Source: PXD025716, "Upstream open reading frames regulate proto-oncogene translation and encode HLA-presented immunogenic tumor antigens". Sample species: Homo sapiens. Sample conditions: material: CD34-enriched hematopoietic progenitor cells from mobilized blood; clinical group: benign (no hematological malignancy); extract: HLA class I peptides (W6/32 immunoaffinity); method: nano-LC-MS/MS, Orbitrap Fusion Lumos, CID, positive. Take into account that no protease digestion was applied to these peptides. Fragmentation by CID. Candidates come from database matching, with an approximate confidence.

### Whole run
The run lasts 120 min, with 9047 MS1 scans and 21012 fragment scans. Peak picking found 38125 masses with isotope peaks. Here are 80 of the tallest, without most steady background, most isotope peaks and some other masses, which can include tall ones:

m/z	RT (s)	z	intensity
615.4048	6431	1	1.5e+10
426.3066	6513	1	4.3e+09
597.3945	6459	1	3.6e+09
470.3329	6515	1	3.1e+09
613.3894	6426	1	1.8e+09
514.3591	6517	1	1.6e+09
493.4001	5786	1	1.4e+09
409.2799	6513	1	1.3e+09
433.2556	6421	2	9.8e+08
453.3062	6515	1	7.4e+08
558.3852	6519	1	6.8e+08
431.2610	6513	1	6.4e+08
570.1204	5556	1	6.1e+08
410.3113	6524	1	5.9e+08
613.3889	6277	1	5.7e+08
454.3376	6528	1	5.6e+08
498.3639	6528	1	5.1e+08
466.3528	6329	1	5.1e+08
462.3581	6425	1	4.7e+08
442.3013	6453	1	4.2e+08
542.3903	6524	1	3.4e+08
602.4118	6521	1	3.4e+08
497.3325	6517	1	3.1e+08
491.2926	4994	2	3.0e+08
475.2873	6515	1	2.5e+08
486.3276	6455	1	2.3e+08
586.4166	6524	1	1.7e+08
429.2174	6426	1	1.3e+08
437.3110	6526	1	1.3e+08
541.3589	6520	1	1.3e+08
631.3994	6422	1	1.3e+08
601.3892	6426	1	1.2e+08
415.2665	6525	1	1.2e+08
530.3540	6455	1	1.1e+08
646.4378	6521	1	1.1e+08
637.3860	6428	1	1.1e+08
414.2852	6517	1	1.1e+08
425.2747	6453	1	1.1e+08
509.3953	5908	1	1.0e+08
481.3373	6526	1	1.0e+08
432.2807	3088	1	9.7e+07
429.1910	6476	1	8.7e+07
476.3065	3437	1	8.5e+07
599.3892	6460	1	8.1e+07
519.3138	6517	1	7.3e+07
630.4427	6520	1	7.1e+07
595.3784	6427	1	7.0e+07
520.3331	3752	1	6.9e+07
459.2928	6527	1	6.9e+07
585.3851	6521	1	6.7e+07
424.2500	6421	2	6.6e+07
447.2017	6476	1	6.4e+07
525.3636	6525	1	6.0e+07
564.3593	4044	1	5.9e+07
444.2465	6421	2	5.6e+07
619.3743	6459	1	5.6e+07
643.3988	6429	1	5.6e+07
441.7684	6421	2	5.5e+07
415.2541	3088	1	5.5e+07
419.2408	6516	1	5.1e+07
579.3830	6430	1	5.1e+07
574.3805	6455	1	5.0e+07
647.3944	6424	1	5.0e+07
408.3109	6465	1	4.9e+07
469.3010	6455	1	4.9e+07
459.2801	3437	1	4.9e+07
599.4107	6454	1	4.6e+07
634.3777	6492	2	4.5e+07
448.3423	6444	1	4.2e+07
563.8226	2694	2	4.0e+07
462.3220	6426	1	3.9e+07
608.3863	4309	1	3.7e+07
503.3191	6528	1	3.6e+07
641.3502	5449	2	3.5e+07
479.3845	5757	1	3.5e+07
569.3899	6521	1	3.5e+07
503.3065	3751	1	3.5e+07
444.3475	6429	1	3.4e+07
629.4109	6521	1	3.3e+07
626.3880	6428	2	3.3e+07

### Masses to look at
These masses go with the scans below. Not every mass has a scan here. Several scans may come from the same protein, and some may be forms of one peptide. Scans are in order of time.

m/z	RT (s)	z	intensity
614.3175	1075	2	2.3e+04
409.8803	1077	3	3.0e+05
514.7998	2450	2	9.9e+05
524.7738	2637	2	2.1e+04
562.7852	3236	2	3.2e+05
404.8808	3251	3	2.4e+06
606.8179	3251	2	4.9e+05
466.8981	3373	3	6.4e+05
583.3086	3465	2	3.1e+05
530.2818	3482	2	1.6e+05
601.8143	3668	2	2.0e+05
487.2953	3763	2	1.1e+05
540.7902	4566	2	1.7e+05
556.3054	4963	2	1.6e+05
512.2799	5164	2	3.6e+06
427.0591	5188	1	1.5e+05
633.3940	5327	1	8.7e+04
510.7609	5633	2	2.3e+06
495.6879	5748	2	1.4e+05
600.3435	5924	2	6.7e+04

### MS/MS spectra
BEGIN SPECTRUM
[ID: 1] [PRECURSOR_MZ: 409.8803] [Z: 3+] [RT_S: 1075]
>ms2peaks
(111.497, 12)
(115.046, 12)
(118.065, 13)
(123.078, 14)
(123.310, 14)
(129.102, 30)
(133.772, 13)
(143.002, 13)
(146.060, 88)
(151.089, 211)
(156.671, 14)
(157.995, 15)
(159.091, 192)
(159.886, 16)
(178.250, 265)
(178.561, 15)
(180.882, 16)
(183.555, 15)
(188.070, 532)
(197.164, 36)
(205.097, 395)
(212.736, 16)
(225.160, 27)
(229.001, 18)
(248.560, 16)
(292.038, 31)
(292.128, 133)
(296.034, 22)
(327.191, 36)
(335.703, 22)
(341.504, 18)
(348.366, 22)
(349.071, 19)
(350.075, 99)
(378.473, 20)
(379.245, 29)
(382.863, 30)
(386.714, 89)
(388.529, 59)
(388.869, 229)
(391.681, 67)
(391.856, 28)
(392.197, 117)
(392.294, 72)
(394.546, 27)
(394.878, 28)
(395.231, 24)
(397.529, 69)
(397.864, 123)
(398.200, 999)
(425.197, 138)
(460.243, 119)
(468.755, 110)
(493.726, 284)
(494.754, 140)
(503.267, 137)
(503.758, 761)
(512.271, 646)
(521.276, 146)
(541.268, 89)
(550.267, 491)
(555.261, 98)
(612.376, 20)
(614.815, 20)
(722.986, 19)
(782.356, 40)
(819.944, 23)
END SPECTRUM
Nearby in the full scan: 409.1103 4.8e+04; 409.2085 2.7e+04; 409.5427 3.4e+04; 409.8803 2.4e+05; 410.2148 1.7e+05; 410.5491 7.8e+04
Peaks accounted for:
205.097: y1+ +W
292.128: y2+ +S
425.197: y6++
493.726: y7++ +H
550.267: y8++ +L
379.245: b3+ +KLH
335.703: b5++ +YK
468.755: b7++ +HE
512.271: b8++ +S
541.268: y8-H2O++
225.160: b2-NH3+
327.191: b5-NH3++
395.231: b6-H2O++
460.243: b7-NH3++
503.267: b8-H2O++
503.758: b8-NH3++
159.091: imm. W
Interpretation: KLHYKHESW (confidence 0.99)
From: Deoxycytidine kinase (DCK, P27707)

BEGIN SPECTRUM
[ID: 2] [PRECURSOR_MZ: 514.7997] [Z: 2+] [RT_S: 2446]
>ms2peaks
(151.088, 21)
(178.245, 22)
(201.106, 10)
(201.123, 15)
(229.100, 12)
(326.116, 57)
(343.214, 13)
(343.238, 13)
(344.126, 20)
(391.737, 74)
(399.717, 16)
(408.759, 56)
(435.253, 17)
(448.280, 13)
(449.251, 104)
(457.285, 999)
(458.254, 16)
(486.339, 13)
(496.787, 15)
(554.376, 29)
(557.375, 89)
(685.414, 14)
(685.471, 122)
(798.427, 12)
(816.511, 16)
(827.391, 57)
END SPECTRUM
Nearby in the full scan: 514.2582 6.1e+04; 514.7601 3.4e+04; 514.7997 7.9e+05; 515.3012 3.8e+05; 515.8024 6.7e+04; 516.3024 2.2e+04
Peaks accounted for:
486.339: y4+
557.375: y5+ +A
685.471: y6+ +K
343.238: y6++
816.511: y7+ +M
408.759: y7++
457.285: y8++ +P
344.126: b3+ +DPM
798.427: b7+
399.717: b7++
449.251: b8++ +V
326.116: b3-H2O+
201.106: internal-PM-CO
229.100: internal-PM
Interpretation: DPMKARVVL (confidence 0.99)
From: Signal recognition particle 9 kDa protein (SRP9, P49458)

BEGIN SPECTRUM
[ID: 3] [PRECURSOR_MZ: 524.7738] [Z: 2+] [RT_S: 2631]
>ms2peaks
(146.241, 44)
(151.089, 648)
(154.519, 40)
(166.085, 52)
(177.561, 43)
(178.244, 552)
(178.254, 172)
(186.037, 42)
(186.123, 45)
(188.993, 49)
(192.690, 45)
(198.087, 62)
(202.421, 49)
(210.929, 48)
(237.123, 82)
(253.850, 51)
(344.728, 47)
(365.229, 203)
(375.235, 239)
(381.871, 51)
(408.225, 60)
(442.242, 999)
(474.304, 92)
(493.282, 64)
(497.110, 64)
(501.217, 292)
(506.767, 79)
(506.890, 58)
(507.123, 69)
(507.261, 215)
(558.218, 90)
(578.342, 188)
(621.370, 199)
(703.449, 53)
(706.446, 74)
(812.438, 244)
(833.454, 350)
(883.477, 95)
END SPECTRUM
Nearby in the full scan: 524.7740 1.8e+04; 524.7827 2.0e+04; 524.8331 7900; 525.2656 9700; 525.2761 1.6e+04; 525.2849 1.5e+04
Peaks accounted for:
166.085: y1+ +F
237.123: y2+ +A
833.454: y9+
812.438: b9+
883.477: b10+ +A
198.087: b2-H2O+
Interpretation: NTIGQVAAGAF (confidence 0.45)
From: Leucine-rich repeat and fibronectin type III domain-containing protein 1 (LRFN1, Q9P244), if the peptide is right

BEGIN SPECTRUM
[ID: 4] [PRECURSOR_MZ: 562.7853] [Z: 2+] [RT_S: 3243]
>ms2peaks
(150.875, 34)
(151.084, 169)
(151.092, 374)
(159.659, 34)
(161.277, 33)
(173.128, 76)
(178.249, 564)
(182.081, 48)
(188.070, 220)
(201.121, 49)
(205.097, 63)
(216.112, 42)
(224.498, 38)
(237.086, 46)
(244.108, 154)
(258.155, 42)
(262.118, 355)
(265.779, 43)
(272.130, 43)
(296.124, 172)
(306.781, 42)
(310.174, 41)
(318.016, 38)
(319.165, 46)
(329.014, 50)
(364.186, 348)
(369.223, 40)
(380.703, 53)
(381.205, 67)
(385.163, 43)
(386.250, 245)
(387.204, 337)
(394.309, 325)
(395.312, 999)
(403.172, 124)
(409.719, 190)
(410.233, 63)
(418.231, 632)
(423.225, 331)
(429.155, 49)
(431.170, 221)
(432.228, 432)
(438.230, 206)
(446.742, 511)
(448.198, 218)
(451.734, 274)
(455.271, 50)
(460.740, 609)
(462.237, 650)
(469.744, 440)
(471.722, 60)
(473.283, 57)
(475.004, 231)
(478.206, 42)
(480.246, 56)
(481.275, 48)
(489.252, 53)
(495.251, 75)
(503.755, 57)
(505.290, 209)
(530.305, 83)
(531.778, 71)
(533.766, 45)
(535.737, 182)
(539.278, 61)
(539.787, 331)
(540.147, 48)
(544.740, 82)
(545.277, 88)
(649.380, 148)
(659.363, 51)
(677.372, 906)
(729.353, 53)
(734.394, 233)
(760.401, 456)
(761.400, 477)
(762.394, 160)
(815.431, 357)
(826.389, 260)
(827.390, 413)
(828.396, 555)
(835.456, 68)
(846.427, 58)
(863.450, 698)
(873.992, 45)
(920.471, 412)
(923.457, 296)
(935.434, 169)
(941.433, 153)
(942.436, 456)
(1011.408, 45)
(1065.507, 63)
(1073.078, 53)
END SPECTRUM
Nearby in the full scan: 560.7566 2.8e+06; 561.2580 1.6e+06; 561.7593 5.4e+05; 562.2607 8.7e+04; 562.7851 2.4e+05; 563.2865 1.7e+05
Peaks accounted for:
205.097: y1+ +W
262.118: y2+ +G
448.198: y3+ +W
258.155: b2+ +RT
386.250: b3+ +K
473.283: b4+ +S
530.305: b5+ +G
677.372: b6+ +F
863.450: b7+ +W
432.228: b7++
920.471: b8+ +G
460.740: b8++
244.108: y2-H2O+
369.223: b3-NH3+
455.271: b4-H2O+
659.363: b6-H2O+
846.427: b7-NH3+
423.225: b7-H2O++
451.734: b8-H2O++
649.380: a6+
835.456: a7+
478.206: internal-SGFW
Interpretation: RTKSGFWGW (confidence 0.99)
From: Ankyrin repeat domain-containing protein 13A (ANKRD13A, Q8IZ07)

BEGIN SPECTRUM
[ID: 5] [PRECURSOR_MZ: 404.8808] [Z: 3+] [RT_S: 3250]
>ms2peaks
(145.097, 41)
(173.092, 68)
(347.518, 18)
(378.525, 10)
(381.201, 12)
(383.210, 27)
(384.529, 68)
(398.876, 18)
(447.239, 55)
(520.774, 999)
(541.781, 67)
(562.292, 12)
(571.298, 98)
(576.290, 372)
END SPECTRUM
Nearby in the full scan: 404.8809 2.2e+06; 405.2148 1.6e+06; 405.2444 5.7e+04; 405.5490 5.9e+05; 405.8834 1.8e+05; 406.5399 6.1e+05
Peaks accounted for:
383.210: y5++
447.239: y6++ +Q
520.774: y7++ +F
347.518: y7+++
571.298: y8++ +T
381.201: y8+++
173.092: b2+ +AT
562.292: y8-H2O++
145.097: a2+
398.876: parent-H2O+++
Interpretation: ATFQFRTRW (confidence 0.99)
From: GPI-anchor transamidase component PIGT (PIGT, Q969N2)

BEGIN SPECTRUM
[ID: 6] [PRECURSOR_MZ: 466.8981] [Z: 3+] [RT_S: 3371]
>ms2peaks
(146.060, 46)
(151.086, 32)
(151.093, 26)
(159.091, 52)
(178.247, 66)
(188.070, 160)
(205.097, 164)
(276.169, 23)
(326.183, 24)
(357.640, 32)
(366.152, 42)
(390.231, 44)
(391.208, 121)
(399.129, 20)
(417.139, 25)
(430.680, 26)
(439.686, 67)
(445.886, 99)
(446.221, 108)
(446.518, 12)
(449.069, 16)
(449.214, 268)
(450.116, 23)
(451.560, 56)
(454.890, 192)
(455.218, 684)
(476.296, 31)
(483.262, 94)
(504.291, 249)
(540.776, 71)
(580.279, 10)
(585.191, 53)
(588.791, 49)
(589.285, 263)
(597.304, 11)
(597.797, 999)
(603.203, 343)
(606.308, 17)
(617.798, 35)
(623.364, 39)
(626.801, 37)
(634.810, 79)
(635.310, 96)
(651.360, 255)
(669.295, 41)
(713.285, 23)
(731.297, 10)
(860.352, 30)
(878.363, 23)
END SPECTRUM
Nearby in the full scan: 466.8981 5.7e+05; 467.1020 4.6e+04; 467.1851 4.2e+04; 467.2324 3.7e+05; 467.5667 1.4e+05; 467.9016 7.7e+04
Peaks accounted for:
205.097: y1+ +W
391.208: b3+ +RSF
504.291: b4+ +I
651.360: b5+ +F
326.183: b5++
390.231: b6++ +K
483.262: b8++ +GE
540.776: b9++ +D
597.797: b10++ +N
417.139: y3-NH3+
603.203: y5-NH3+
731.297: y6-NH3+
366.152: y6-NH3++
878.363: y7-NH3+
439.686: y7-NH3++
588.791: b10-H2O++
589.285: b10-NH3++
476.296: a4+
623.364: a5+
276.169: internal-FK
159.091: imm. W
Interpretation: RSFIFKGEDNW (confidence 0.99)
From: Ankyrin repeat domain-containing protein 13A (ANKRD13A, Q8IZ07)

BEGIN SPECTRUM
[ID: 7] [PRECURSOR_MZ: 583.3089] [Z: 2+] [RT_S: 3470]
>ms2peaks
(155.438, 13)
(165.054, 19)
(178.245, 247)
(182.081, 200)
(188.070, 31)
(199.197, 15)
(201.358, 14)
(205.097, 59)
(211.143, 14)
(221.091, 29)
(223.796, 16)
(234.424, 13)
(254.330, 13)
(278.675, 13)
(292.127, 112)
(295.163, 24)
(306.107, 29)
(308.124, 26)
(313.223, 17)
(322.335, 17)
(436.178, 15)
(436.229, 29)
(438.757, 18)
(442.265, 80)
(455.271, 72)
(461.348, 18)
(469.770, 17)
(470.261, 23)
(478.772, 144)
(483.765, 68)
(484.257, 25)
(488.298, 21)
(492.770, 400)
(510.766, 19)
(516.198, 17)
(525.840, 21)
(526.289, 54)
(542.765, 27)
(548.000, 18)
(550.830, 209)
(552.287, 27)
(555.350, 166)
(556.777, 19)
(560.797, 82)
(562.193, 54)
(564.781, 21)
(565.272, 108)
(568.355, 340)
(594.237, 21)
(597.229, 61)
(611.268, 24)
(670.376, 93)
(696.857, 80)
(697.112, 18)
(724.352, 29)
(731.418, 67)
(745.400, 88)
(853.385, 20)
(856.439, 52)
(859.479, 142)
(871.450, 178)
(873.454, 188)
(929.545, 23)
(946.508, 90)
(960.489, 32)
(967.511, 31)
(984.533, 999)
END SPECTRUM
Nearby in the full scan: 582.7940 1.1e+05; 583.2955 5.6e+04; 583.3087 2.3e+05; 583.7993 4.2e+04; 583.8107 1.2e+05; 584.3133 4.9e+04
Peaks accounted for:
182.081: y1+ +Y
295.163: y2+ +L
611.268: y5+ +DSN
724.352: y6+ +L
853.385: y7+ +E
313.223: b3+ +KAL
442.265: b4+ +E
555.350: b5+ +L
670.376: b6+ +D
871.450: b8+ +SN
436.229: b8++
984.533: b9+ +L
492.770: b9++
594.237: y5-NH3+
967.511: b9-NH3+
483.765: b9-H2O++
484.257: b9-NH3++
Interpretation: KALELDSNLY (confidence 0.99)
From: Myosin-9 (MYH9, P35579)

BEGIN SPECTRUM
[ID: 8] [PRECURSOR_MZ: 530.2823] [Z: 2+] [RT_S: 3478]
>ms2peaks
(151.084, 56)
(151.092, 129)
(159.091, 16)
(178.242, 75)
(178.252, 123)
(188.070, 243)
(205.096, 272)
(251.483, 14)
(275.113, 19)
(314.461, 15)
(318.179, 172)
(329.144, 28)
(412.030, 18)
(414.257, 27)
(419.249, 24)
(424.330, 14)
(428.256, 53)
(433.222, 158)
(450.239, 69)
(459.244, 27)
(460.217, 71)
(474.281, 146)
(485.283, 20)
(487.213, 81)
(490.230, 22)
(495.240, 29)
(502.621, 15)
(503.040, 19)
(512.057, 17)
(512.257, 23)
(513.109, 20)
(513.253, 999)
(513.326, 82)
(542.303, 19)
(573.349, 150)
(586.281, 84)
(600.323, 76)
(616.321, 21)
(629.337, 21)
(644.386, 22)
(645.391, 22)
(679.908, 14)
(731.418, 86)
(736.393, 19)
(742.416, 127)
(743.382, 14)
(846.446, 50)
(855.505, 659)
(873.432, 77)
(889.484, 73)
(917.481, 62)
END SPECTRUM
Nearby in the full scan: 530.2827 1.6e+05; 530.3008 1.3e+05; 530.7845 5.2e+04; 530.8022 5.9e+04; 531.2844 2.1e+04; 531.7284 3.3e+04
Peaks accounted for:
205.096: y1+ +W
318.179: y2+ +L
474.281: y3+ +R
573.349: y4+ +V
644.386: y5+ +A
731.418: y6+ +S
846.446: y7+ +D
917.481: y8+ +A
459.244: y8++
329.144: b4+
487.213: b6+ +SA
586.281: b7+ +V
450.239: y8-H2O++
159.091: imm. W
Interpretation: AAADSAVRLW (confidence 0.99)
From: Elongator complex protein 2 (ELP2, Q6IA86)

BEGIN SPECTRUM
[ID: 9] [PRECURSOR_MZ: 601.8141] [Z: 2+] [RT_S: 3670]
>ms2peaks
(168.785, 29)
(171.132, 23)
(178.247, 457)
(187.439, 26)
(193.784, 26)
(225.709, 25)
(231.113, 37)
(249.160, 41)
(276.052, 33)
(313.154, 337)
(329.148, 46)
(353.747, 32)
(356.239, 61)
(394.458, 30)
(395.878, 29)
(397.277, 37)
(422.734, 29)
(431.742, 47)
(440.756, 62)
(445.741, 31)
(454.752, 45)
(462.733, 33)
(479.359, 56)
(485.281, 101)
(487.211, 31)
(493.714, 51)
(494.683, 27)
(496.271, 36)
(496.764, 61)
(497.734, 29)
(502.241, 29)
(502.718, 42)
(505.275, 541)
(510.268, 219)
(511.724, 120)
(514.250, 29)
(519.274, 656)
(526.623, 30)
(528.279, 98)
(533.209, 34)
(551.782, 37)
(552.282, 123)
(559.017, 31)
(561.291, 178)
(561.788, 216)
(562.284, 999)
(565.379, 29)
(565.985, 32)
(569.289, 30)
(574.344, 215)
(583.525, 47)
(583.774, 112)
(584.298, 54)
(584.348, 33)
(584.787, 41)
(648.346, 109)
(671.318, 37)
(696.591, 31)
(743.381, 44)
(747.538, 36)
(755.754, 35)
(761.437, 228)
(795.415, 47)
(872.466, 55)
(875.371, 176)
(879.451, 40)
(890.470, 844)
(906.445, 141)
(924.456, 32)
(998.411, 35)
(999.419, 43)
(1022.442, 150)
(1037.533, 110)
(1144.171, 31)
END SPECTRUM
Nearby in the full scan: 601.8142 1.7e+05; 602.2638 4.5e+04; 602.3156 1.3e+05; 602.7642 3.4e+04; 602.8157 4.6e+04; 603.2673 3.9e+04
Peaks accounted for:
313.154: y2+ +FF
356.239: b3+ +RAK
485.281: b4+ +E
648.346: b5+ +Y
761.437: b6+ +L
890.470: b7+ +E
445.741: b7++
1037.533: b8+ +F
519.274: b8++
872.466: b7-H2O+
510.268: b8-H2O++
Interpretation: RAKEYLEFF (confidence 0.99)
From: Zinc finger and BTB domain-containing protein 7A (ZBTB7A, O95365)

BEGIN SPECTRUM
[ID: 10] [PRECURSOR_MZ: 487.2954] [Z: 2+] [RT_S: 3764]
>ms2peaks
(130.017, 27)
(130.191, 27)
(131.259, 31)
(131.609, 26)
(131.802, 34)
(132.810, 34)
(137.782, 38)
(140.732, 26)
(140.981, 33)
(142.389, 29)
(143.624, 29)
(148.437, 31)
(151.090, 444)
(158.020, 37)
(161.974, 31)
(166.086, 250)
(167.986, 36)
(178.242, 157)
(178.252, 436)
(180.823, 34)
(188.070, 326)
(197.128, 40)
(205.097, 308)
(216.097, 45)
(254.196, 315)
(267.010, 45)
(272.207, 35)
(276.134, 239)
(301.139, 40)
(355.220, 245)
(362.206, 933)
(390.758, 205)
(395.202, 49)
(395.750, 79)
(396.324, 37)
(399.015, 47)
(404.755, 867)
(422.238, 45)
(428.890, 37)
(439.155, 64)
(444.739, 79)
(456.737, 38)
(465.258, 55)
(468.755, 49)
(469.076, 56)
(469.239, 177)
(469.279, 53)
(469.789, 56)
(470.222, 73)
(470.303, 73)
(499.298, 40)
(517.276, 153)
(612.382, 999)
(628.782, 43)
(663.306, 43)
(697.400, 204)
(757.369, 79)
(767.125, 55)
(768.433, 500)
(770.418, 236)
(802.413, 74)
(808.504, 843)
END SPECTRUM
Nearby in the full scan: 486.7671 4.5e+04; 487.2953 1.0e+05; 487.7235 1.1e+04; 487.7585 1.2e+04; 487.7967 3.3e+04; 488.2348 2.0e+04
Peaks accounted for:
166.086: y1+ +F
362.206: y3+ +PV
499.298: b5+
612.382: b6+ +L
355.220: b7++ +P
808.504: b8+ +V
404.755: b8++
395.750: b8-H2O++
197.128: internal-PV
Interpretation: AVRATLPVF (confidence 0.65)
From: Branched-chain-amino-acid aminotransferase, cytosolic (BCAT1, P54687), if the peptide is right

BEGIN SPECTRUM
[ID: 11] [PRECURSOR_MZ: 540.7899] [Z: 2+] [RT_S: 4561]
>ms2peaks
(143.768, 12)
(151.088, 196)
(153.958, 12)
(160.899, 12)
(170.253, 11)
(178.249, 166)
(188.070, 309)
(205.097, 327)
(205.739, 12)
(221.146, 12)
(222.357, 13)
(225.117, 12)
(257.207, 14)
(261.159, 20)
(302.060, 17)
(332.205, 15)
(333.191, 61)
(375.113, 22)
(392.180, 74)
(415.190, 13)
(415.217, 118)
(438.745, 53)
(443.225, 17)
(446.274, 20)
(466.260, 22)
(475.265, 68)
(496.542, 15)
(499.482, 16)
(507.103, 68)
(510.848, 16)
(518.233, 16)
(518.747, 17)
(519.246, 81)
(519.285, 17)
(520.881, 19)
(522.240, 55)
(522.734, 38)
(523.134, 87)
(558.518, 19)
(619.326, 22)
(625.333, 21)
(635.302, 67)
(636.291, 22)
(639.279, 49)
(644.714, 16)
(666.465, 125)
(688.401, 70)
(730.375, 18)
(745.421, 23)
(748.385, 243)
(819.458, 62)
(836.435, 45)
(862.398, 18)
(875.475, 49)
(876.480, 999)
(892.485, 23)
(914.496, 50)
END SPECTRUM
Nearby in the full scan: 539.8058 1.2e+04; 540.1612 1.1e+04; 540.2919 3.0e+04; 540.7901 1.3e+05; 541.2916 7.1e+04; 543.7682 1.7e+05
Peaks accounted for:
205.097: y1+ +W
333.191: y2+ +K
446.274: y3+ +L
745.421: y6+ +EAV
892.485: y7+ +F
635.302: b6+
748.385: b7+ +L
876.480: b8+ +K
438.745: b8++
730.375: b7-H2O+
Interpretation: STFEAVLKW (confidence 0.99)
From: Ras-related protein Rab-32 (RAB32, Q13637)

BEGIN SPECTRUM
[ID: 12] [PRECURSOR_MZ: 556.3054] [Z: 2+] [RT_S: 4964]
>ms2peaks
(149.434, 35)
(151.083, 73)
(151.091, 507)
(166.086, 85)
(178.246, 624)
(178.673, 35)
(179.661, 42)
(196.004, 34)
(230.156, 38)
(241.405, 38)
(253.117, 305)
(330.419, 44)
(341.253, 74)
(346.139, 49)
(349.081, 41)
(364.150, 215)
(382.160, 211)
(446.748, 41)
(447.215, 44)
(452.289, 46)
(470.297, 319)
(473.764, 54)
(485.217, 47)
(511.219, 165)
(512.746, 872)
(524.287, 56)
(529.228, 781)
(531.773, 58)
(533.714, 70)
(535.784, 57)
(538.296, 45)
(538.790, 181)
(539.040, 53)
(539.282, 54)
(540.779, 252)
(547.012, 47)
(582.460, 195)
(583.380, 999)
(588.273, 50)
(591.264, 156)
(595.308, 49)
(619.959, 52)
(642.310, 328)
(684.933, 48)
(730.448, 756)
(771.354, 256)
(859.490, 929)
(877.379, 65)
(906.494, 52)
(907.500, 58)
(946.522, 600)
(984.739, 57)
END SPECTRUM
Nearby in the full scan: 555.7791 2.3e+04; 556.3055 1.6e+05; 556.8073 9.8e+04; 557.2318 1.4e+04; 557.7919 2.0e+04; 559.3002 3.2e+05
Peaks accounted for:
166.086: y1+ +F
253.117: y2+ +S
382.160: y3+ +E
529.228: y4+ +F
642.310: y5+ +L
771.354: y6+ +E
341.253: b3+ +KVL
470.297: b4+ +E
583.380: b5+ +L
730.448: b6+ +F
859.490: b7+ +E
946.522: b8+ +S
473.764: b8++
364.150: y3-H2O+
511.219: y4-H2O+
452.289: b4-H2O+
Interpretation: KVLELFESF (confidence 0.99)
From: Sacsin (SACS, Q9NZJ4)

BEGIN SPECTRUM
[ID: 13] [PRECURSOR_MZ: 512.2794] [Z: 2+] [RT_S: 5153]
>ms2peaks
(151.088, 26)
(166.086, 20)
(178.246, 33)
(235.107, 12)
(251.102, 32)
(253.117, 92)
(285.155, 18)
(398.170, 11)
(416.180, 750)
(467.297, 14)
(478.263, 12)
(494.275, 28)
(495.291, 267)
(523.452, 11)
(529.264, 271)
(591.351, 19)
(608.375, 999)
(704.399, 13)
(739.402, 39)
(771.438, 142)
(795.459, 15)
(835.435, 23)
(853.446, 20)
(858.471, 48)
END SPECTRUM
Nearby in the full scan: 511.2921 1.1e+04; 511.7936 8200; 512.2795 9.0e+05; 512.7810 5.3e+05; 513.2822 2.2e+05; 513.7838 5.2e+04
Peaks accounted for:
166.086: y1+ +F
253.117: y2+ +S
416.180: y3+ +Y
529.264: y4+ +I
739.402: y6+ +PI
853.446: y7+ +N
285.155: b3+ +AVN
495.291: b5+ +PI
608.375: b6+ +I
771.438: b7+ +Y
858.471: b8+ +S
235.107: y2-H2O+
398.170: y3-H2O+
835.435: y7-H2O+
478.263: b5-NH3+
591.351: b6-NH3+
467.297: a5+
251.102: internal-YS
Interpretation: AVNPIIYSF (confidence 0.99)
From: Sphingosine 1-phosphate receptor 4 (S1PR4, O95977)

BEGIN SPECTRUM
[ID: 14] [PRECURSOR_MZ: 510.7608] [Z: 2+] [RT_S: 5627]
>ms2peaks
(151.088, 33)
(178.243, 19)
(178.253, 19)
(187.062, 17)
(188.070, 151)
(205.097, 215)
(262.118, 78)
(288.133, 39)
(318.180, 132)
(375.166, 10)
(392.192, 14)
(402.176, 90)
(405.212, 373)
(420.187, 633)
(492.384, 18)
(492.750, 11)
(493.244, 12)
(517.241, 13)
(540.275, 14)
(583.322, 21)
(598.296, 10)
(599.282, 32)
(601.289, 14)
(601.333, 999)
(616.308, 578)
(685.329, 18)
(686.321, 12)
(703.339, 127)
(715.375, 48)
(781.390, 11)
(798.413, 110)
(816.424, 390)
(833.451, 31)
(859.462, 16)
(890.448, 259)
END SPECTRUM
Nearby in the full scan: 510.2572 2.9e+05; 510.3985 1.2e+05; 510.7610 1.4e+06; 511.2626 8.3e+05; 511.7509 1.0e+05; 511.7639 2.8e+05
Peaks accounted for:
205.097: y1+ +W
318.180: y2+ +L
405.212: y3+ +S
601.333: y5+ +PV
715.375: y6+ +N
420.187: b4+
517.241: b5+ +P
616.308: b6+ +V
703.339: b7+ +S
816.424: b8+ +L
583.322: y5-H2O+
288.133: b3-H2O+
402.176: b4-H2O+
598.296: b6-H2O+
599.282: b6-NH3+
685.329: b7-H2O+
798.413: b8-H2O+
392.192: a4+
262.118: internal-FN
Interpretation: GTFNPVSLW (confidence 0.99)
From: Branched-chain-amino-acid aminotransferase, cytosolic (BCAT1, P54687)

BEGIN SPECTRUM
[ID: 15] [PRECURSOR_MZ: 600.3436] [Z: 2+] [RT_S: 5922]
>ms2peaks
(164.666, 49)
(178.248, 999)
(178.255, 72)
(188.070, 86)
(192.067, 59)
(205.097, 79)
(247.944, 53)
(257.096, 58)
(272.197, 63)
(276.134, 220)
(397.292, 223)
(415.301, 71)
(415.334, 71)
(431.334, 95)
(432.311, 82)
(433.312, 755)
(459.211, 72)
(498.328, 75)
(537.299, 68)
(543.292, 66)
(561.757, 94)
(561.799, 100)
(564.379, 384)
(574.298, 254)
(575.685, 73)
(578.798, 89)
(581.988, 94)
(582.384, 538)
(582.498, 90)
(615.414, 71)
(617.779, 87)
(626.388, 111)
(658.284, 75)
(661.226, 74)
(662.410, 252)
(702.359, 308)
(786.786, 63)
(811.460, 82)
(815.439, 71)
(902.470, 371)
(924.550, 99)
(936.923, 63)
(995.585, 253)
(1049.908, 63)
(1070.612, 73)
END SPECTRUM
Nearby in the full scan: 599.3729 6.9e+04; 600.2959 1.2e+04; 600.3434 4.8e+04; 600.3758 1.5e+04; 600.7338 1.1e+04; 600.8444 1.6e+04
Peaks accounted for:
205.097: y1+ +W
276.134: y2+ +A
574.298: y6+
702.359: y7+ +Q
815.439: y8+ +I
902.470: y9+ +S
498.328: b5+
626.388: b6+ +Q
811.460: b9+ +GGA
924.550: b10+ +L
995.585: b11+ +A
Interpretation: ALLSIQGGALAW (confidence 0.99)
From: Calcium uniporter regulatory subunit MCUb, mitochondrial (MCUB, Q9NWR8)

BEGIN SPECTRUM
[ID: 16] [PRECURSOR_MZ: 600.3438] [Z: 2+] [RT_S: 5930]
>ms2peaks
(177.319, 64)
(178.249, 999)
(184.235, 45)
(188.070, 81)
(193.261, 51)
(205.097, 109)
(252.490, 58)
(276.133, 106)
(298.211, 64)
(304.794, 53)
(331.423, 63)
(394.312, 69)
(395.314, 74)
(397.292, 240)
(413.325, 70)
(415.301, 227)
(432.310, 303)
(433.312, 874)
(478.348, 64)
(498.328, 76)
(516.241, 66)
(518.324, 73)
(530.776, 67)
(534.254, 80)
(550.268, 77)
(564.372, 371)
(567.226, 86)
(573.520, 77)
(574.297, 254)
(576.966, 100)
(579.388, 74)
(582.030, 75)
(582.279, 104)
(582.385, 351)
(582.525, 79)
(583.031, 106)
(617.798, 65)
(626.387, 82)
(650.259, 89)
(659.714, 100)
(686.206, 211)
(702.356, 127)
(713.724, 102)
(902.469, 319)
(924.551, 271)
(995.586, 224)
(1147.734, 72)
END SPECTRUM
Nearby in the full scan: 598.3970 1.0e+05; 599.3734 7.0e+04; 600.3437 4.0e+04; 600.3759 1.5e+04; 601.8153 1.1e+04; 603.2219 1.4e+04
Same precursor as scan 15 and at about the same time. Shared peaks include scan 15's b6+, b10+, b11+, y1+, y2+, y6+, y7+ and y9+.
Peaks accounted for:
205.097: y1+ +W
276.133: y2+ +A
574.297: y6+
702.356: y7+ +Q
902.469: y9+ +SI
298.211: b3+ +ALL
498.328: b5+ +SI
626.387: b6+ +Q
924.551: b10+
995.586: b11+ +A
Interpretation: ALLSIQGGALAW (confidence 0.90)
From: Calcium uniporter regulatory subunit MCUb, mitochondrial (MCUB, Q9NWR8)

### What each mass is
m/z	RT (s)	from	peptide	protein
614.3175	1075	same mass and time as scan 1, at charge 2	KLHYKHESW	DCK
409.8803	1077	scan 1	KLHYKHESW	DCK
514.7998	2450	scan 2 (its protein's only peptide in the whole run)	DPMKARVVL	SRP9 (rests on one peptide)
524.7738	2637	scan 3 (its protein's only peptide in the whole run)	NTIGQVAAGAF (only a guess)	LRFN1, if the peptide is right (rests on one peptide)
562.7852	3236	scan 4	RTKSGFWGW	ANKRD13A
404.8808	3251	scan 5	ATFQFRTRW	PIGT
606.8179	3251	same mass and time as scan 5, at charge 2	ATFQFRTRW	PIGT
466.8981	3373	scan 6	RSFIFKGEDNW	ANKRD13A
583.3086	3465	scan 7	KALELDSNLY	MYH9
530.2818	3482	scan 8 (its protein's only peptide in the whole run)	AAADSAVRLW	ELP2 (rests on one peptide)
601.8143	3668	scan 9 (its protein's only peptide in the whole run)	RAKEYLEFF	ZBTB7A (rests on one peptide)
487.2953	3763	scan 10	AVRATLPVF (uncertain)	BCAT1, if the peptide is right
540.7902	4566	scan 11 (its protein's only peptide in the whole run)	STFEAVLKW	RAB32 (rests on one peptide)
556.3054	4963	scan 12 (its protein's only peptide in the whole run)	KVLELFESF	SACS (rests on one peptide)
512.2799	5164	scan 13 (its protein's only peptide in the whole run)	AVNPIIYSF	S1PR4 (rests on one peptide)
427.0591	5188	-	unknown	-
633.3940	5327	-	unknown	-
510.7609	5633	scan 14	GTFNPVSLW	BCAT1
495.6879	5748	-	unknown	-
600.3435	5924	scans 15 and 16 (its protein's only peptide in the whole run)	ALLSIQGGALAW	MCUB (rests on one peptide)

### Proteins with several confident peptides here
- Scans 4 and 6: 2 peptides of Ankyrin repeat domain-containing protein 13A (ANKRD13A, Q8IZ07). These scans cover residues 174-184 and 245-253 of its 590 residues.